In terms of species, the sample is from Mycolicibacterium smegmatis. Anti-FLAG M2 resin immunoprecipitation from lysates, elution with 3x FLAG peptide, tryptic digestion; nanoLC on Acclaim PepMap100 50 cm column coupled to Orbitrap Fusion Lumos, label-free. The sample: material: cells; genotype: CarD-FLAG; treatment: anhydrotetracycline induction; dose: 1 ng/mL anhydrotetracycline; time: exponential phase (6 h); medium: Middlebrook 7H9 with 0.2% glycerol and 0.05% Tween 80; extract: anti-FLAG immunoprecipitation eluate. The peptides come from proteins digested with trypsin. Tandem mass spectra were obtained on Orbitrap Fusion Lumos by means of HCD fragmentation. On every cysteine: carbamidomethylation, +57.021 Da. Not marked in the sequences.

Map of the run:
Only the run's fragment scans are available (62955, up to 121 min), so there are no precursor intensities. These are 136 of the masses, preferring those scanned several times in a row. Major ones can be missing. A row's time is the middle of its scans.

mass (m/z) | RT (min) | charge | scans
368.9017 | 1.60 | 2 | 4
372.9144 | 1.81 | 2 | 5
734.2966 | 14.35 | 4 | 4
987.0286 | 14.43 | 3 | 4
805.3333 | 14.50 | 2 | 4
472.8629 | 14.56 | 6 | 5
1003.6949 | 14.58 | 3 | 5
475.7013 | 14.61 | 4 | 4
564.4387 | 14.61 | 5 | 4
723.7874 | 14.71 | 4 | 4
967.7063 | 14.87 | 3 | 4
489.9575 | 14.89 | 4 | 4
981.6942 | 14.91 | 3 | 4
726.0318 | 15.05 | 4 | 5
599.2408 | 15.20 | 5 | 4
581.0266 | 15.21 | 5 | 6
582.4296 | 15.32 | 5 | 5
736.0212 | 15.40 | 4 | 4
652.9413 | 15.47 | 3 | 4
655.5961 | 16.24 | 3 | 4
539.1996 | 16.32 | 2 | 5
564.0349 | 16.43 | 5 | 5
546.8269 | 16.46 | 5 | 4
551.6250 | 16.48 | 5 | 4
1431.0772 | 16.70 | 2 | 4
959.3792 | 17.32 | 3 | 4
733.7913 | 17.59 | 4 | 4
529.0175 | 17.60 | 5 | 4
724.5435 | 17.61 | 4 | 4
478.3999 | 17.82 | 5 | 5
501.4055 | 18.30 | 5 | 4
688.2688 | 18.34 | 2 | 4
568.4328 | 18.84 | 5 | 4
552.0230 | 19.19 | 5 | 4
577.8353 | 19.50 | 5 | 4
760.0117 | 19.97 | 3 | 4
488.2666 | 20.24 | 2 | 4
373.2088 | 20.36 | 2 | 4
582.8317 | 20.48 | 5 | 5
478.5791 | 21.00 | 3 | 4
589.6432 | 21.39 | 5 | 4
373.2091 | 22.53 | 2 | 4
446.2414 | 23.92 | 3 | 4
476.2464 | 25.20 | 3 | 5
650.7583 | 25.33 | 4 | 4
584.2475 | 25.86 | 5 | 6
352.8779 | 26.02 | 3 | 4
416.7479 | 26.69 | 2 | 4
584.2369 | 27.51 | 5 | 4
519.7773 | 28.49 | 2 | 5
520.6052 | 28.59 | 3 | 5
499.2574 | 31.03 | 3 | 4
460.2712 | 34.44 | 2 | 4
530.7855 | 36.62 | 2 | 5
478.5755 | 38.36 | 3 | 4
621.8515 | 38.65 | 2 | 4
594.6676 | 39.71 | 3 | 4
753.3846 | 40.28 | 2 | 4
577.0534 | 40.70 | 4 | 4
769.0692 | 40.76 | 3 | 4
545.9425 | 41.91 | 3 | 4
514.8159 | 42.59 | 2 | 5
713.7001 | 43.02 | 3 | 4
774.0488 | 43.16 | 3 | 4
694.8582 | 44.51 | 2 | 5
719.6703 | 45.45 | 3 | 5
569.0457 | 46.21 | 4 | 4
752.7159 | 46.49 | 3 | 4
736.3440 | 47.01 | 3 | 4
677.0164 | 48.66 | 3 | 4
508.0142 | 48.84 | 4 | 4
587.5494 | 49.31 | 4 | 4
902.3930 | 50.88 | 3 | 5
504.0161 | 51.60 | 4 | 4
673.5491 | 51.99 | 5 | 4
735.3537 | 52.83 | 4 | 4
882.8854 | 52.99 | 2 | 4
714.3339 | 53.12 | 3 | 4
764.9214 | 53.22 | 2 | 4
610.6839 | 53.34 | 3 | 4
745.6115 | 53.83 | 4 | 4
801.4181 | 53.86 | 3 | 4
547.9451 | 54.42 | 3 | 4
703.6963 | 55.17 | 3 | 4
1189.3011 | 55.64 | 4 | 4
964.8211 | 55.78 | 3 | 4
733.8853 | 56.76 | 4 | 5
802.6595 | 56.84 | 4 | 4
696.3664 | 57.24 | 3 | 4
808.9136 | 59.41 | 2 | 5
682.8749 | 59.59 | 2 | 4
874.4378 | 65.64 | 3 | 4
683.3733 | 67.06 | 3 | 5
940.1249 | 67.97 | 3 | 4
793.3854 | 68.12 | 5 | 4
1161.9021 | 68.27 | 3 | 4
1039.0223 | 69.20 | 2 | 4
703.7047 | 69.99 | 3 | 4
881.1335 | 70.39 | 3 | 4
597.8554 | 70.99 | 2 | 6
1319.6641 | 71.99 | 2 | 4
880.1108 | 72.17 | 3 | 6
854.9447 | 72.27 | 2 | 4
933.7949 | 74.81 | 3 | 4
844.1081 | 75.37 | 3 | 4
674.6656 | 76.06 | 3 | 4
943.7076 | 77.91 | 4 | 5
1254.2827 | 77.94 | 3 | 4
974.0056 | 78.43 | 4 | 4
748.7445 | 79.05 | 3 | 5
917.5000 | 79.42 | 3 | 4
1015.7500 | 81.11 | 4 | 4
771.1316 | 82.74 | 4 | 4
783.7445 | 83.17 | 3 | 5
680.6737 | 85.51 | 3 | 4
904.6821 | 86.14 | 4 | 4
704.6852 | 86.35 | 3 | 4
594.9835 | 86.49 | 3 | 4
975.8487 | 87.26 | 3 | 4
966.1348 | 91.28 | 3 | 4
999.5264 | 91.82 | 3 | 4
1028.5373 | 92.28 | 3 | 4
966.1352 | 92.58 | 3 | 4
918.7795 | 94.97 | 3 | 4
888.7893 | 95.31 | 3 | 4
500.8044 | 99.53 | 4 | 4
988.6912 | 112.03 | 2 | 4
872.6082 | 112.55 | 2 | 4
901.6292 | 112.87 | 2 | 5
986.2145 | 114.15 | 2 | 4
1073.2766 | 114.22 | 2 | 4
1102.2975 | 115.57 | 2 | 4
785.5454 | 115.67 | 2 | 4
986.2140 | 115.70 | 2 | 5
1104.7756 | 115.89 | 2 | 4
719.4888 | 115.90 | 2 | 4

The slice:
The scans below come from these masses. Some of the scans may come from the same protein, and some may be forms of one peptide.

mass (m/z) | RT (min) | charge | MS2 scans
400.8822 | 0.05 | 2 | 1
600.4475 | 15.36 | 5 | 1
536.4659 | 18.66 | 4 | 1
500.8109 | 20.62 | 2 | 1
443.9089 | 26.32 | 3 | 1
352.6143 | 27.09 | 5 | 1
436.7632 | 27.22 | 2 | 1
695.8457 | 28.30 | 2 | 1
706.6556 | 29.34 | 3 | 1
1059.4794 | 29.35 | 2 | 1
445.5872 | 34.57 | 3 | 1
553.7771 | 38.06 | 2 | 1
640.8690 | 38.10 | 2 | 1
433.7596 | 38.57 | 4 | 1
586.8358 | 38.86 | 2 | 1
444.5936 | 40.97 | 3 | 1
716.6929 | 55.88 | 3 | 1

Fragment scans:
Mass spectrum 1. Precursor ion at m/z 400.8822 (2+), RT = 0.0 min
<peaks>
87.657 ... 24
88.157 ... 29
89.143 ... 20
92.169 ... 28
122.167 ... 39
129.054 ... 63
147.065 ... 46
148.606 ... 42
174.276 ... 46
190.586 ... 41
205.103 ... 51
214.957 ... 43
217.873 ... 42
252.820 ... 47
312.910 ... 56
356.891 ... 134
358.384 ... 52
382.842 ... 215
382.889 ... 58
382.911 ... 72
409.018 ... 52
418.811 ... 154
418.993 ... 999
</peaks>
Ion assignments: -
Peptide matches: unassigned

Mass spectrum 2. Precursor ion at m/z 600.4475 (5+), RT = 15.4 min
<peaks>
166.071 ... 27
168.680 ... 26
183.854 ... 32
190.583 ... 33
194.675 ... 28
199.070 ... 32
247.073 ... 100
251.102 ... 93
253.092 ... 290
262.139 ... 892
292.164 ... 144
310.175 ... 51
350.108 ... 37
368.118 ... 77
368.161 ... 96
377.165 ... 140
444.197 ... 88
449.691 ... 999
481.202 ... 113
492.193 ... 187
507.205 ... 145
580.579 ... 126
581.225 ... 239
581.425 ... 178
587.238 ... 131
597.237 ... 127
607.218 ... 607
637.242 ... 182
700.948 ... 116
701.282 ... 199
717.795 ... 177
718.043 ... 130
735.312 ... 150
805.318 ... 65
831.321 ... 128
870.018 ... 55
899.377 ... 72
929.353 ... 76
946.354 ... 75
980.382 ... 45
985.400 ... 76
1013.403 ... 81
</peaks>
Ion assignments: -
Peptide matches: unknown

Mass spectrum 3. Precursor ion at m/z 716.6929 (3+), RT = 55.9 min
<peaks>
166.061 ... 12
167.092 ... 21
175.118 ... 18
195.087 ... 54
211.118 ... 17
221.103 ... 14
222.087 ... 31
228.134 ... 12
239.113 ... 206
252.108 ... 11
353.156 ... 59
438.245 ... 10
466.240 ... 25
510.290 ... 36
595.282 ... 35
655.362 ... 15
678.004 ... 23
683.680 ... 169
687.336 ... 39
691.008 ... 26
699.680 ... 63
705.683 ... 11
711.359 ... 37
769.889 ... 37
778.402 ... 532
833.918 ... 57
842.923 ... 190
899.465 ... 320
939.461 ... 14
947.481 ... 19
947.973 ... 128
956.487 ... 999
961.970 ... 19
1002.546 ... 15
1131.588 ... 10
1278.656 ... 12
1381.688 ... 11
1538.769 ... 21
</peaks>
Ion assignments: -
Peptide matches: no confident match

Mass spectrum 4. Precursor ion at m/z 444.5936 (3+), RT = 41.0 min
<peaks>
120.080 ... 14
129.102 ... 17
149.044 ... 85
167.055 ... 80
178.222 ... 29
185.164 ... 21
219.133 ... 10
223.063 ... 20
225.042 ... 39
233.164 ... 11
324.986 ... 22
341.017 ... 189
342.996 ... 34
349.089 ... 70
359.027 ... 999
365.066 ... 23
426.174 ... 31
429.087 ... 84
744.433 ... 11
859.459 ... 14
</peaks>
Ion assignments: 744.433 -> y7, 859.459 -> y8 +D, 129.102 -> y1-H2O, 185.164 -> a2, 120.080 -> imm. F
Peptide matches:
1. VLLFDGGDRVLK - tentative, 60%
Protein: FAD-dependent pyridine nucleotide-disulfide oxidoreductase (MSMEI_3376, I7GBB6), if the peptide is right

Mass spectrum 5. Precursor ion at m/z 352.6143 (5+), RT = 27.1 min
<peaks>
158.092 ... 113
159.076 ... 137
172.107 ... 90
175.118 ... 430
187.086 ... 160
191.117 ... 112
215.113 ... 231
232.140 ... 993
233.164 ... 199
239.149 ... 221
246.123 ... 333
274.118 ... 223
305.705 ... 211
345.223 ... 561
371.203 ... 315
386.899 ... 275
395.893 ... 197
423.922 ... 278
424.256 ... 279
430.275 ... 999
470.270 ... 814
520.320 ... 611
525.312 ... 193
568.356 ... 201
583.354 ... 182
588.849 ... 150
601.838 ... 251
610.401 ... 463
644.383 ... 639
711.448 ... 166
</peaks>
Ion assignments: 175.118 -> y1 +R, 232.140 -> y2 +G, 345.223 -> y3 +I, 711.448 -> y7, 520.320 -> y10²⁺ +TAR, 588.849 -> y11²⁺ +H, 470.270 -> b4, 583.354 -> b5 +I, 601.838 -> b11²⁺, 158.092 -> y1-NH3, 215.113 -> y2-NH3, 239.149 -> b2-NH3, 371.203 -> int RVD
Peptide matches:
1. VRVDIHTARPGIVIGR - firm, 99%
Protein: Small ribosomal subunit protein uS3 (rpsC, A0QSD7)

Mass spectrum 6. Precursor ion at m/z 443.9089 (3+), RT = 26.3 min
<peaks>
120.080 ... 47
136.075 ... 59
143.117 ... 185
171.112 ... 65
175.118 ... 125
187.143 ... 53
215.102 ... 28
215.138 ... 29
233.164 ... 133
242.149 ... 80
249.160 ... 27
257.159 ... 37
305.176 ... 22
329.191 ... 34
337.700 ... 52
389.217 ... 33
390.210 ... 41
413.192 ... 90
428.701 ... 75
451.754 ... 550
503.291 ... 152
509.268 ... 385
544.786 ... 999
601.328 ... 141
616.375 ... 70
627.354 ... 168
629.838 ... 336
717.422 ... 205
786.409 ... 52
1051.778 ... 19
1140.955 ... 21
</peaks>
Ion assignments: 175.118 -> y1 +R, 337.700 -> y5²⁺, 451.754 -> y7²⁺ +VE, 509.268 -> y8²⁺ +D, 544.786 -> y9²⁺ +A, 601.328 -> y10²⁺ +I, 629.838 -> y11²⁺ +G, 242.149 -> b3 +AGI, 786.409 -> y6-NH3, 143.117 -> int GI-CO, 171.112 -> int GI, 215.102 -> int DV
Peptide matches:
1. AGIADVEIERTR - firm, 99%
Protein: Small ribosomal subunit protein uS3 (rpsC, A0QSD7)

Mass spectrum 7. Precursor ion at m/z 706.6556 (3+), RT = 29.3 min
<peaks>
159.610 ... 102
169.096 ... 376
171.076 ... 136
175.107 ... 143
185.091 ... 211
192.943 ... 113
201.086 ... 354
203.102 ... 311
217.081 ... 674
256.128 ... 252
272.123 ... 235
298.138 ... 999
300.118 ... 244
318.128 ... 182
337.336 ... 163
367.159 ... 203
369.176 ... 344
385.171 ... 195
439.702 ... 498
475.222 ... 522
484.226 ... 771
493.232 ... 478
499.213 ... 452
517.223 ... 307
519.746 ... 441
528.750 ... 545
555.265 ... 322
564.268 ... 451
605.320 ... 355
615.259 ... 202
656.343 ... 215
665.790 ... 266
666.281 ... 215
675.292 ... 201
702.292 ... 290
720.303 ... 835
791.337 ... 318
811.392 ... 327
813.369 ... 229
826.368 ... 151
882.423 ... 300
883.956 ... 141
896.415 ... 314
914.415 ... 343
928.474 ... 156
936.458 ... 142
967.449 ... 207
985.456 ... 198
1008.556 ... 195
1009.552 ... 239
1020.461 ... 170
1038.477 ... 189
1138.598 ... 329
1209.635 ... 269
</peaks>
Ion assignments: 720.303 -> y7, 791.337 -> y8 +A, 517.223 -> b6, 813.369 -> b10, 914.415 -> b11 +T, 985.456 -> b12 +A, 217.081 -> y2-H2O, 318.128 -> y3-H2O, 702.292 -> y7-H2O, 499.213 -> b6-H2O, 896.415 -> b11-H2O, 967.449 -> b12-H2O, 1038.477 -> b13-H2O, 272.123 -> int AAE, 298.138 -> int EAP, 369.176 -> int AEAP, 385.171 -> int PAES, 615.259 -> int PAESTE
Peptide matches:
1. AATSDAPAAGTAAAAEAPAESTES - good, 90%
Protein: Small ribosomal subunit protein uS3 (rpsC, A0QSD7)

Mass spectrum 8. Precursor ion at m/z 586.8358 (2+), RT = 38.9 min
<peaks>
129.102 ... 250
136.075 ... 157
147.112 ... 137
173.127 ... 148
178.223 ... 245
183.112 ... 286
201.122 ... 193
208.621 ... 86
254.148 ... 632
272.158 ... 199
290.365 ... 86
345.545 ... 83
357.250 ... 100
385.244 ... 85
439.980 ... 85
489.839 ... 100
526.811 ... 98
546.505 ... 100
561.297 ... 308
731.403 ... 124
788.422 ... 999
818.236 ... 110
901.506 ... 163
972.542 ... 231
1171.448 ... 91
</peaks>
Ion assignments: 561.297 -> y5, 731.403 -> y7 +GI, 788.422 -> y8 +G, 901.506 -> y9 +L, 972.542 -> y10 +A, 201.122 -> b2 +VT, 272.158 -> b3 +A, 385.244 -> b4 +L, 183.112 -> b2-H2O, 254.148 -> b3-H2O, 173.127 -> a2, 357.250 -> a4
Peptide matches:
1. VTALGGISEIGR - good, 90%
Protein: Ribonuclease J (rnj, A0QVT2)

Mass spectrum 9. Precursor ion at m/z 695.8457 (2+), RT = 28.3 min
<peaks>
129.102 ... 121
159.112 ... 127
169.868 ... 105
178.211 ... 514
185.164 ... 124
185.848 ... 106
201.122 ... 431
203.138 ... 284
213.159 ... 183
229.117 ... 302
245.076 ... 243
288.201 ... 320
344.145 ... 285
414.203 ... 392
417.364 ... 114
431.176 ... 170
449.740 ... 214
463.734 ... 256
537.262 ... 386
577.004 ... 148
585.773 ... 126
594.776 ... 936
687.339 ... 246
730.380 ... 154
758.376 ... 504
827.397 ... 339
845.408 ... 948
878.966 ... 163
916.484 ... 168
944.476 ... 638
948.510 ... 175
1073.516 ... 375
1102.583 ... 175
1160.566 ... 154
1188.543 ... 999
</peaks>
Ion assignments: -
Peptide matches: no peptide assigned

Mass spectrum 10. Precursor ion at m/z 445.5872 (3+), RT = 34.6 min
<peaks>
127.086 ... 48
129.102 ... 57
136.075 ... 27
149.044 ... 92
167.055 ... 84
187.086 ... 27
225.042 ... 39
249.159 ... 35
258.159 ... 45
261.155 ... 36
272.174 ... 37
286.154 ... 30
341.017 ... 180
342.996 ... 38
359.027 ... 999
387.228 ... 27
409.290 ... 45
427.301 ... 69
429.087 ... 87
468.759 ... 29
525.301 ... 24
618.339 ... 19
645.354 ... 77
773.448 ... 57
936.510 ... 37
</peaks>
Ion assignments: 261.155 -> y3 +GGK, 645.354 -> y7, 773.448 -> y8 +K, 387.228 -> y8²⁺, 936.510 -> y9 +Y, 468.759 -> y9²⁺, 525.301 -> y10²⁺ +I, 618.339 -> y11²⁺ +W, 286.154 -> b2 +VW, 129.102 -> y1-H2O, 258.159 -> a2, 136.075 -> imm. Y
Peptide matches:
1. VWIYKGDIVGGK - firm, 99%
Protein: Small ribosomal subunit protein uS3 (rpsC, A0QSD7)

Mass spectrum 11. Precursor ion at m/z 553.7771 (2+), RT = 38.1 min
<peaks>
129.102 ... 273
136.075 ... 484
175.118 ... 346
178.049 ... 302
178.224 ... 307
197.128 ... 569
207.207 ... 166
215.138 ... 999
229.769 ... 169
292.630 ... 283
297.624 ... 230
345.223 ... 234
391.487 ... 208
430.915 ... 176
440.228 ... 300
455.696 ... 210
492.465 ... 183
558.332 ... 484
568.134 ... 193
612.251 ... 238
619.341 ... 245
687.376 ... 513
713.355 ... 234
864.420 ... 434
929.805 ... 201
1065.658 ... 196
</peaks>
Ion assignments: -
Peptide matches: unassigned

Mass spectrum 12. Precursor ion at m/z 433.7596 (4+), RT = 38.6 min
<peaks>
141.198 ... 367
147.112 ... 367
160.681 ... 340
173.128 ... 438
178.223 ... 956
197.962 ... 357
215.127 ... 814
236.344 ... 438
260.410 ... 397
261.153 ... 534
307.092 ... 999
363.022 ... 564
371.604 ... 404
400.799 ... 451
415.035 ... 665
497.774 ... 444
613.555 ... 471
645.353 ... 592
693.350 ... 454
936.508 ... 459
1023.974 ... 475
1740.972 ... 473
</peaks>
Against scan 10, the neutral mass is about 397.27 Da heavier. The peaks in common include that scan's y3, y7 and y9.
Ion assignments: 147.112 -> y1 +K, 261.153 -> y3 +GG, 645.353 -> y7, 936.508 -> y9 +YK
Peptide matches:
1. IGVKVWIYKGDIVGGK - good, 90%
Protein: Small ribosomal subunit protein uS3 (rpsC, A0QSD7)

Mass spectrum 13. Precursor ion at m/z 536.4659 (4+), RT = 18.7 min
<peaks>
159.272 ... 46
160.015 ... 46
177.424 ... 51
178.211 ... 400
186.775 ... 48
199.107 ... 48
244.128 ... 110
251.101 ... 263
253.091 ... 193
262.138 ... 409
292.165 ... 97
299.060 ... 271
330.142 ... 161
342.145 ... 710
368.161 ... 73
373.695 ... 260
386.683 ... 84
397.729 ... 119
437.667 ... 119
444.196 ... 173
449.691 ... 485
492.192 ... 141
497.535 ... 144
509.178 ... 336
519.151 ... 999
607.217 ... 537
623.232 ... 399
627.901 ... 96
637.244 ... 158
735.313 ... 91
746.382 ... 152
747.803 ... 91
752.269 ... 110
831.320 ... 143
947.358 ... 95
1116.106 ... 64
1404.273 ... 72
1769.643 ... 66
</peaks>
Ion assignments: -
Peptide matches: no peptide assigned

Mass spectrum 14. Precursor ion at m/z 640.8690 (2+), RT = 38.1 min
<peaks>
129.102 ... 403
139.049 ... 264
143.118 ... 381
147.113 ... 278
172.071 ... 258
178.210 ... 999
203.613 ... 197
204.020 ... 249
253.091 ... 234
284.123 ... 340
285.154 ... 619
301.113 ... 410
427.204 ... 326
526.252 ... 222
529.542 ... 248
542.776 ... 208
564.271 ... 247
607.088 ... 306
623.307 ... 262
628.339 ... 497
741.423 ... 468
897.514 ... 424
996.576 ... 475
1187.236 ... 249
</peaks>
Ion assignments: 147.113 -> y1 +K, 628.339 -> y7, 741.423 -> y8 +I, 897.514 -> y10 +GV, 996.576 -> y11 +V, 172.071 -> b2 +NG, 285.154 -> b3 +I, 129.102 -> y1-H2O
Peptide matches:
1. NGIVGVIGPNGVGK - good, 90%
Protein: Energy-dependent translational throttle protein EttA (ettA, I7FI28)

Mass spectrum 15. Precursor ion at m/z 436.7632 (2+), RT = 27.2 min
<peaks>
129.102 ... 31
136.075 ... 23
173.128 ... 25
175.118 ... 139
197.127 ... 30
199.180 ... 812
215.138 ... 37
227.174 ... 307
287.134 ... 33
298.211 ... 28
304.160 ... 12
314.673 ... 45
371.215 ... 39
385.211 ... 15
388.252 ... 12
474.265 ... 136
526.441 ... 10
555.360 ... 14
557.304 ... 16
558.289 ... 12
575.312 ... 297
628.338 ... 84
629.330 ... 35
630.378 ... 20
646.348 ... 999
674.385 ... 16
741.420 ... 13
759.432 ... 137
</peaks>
Ion assignments: 175.118 -> y1 +R, 304.160 -> y2 +E, 474.265 -> y4 +GL, 575.312 -> y5 +T, 646.348 -> y6 +A, 759.432 -> y7 +L, 227.174 -> b2 +LL, 298.211 -> b3 +A, 287.134 -> y2-NH3, 557.304 -> y5-H2O, 558.289 -> y5-NH3, 628.338 -> y6-H2O, 314.673 -> y6-H2O²⁺, 741.420 -> y7-H2O, 371.215 -> y7-H2O²⁺, 199.180 -> a2
Peptide matches:
1. LLATGLER - firm, 99%
Protein: Small ribosomal subunit protein uS3 (rpsC, A0QSD7)

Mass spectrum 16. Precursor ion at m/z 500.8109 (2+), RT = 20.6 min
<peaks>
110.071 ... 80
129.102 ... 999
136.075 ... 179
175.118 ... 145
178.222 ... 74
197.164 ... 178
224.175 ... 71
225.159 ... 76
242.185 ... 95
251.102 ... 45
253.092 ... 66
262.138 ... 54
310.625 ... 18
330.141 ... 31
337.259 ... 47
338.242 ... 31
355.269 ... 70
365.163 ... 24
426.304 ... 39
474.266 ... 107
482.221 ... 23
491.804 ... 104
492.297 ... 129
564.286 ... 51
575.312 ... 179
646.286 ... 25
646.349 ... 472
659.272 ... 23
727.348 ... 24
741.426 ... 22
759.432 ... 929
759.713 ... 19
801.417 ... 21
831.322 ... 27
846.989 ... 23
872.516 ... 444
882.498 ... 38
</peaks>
Against scan 15, the neutral mass is about 128.10 Da heavier. Recurring here: that scan's y1, y4, y5, y6 and y7. Moved by the same mass: that scan's b2 to 355.269 (b3 here), b3 to 426.304 (b4 here).
Ion assignments: 175.118 -> y1 +R, 474.266 -> y4 +GLE, 575.312 -> y5 +T, 646.349 -> y6 +A, 759.432 -> y7 +L, 872.516 -> y8 +L, 242.185 -> b2 +KL, 355.269 -> b3 +L, 426.304 -> b4 +A, 741.426 -> y7-H2O, 224.175 -> b2-H2O, 225.159 -> b2-NH3, 337.259 -> b3-H2O, 338.242 -> b3-NH3, 491.804 -> parent-H2O²⁺, 492.297 -> parent-NH3²⁺
Peptide matches:
1. KLLATGLER - firm, 99%
Protein: Small ribosomal subunit protein uS3 (rpsC, A0QSD7)

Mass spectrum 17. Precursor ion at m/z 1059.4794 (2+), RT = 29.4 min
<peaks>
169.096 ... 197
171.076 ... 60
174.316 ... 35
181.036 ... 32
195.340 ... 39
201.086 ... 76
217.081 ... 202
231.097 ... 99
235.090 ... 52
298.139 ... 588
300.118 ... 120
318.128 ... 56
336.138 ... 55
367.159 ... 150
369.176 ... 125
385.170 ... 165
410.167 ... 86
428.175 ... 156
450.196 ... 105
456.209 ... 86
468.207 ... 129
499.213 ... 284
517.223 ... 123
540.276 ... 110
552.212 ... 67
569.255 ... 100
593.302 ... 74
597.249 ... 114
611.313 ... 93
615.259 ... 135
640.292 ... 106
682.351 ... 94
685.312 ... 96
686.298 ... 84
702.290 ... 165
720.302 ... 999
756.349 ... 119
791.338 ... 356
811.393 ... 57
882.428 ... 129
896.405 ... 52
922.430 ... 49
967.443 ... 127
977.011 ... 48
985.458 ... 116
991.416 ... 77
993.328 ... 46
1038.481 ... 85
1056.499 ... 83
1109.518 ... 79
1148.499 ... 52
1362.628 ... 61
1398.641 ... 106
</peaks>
Same neutral mass as scan 7, in a different charge state and at about the same time. Recurring here: scan 7's b6, b12, y7 and y8.
Ion assignments: 235.090 -> y2 +ES, 336.138 -> y3 +T, 552.212 -> y5 +ES, 720.302 -> y7 +PA, 791.338 -> y8 +A, 991.416 -> y10 +AE, 517.223 -> b6, 685.312 -> b8 +PA, 756.349 -> b9 +A, 985.458 -> b12 +GTA, 1056.499 -> b13 +A, 1398.641 -> b17, 217.081 -> y2-H2O, 318.128 -> y3-H2O, 702.290 -> y7-H2O, 428.175 -> b5-H2O, 499.213 -> b6-H2O, 896.405 -> b11-H2O, 967.443 -> b12-H2O, 1038.481 -> b13-H2O, 1109.518 -> b14-H2O, 169.096 -> int AP, 201.086 -> int AE, 231.097 -> int TE, 298.139 -> int EAP, 369.176 -> int AEAP, 385.170 -> int PAES, 615.259 -> int PAESTE
Peptide matches:
1. AATSDAPAAGTAAAAEAPAESTES - good, 90%
Protein: Small ribosomal subunit protein uS3 (rpsC, A0QSD7)

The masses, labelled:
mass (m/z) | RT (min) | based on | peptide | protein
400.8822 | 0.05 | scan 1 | unassigned | -
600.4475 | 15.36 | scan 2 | unassigned | -
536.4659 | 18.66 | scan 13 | unassigned | -
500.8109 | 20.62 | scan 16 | KLLATGLER | rpsC
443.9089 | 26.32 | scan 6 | AGIADVEIERTR | rpsC
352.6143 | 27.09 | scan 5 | VRVDIHTARPGIVIGR | rpsC
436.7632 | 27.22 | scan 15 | LLATGLER | rpsC
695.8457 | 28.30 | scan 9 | unassigned | -
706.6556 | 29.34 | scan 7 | AATSDAPAAGTAAAAEAPAESTES | rpsC
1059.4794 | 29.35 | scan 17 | AATSDAPAAGTAAAAEAPAESTES | rpsC
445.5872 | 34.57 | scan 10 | VWIYKGDIVGGK | rpsC
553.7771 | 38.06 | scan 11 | unassigned | -
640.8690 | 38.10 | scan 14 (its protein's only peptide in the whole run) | NGIVGVIGPNGVGK | ettA (rests on one peptide)
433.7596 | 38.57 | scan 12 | IGVKVWIYKGDIVGGK | rpsC
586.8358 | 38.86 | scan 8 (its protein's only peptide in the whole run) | VTALGGISEIGR | rnj (rests on one peptide)
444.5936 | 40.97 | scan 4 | VLLFDGGDRVLK (uncertain) | FAD-dependent pyridine nucleotide-disulfide oxidoreductase (I7GBB6), if the peptide is right
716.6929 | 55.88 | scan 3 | unassigned | -

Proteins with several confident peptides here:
- Scans 5, 6, 7, 10, 12, 15, 16 and 17: 7 peptides of Small ribosomal subunit protein uS3 (rpsC, A0QSD7). These scans cover residues 40-60, 63-78, 196-211 and 252-275 of its 275 residues.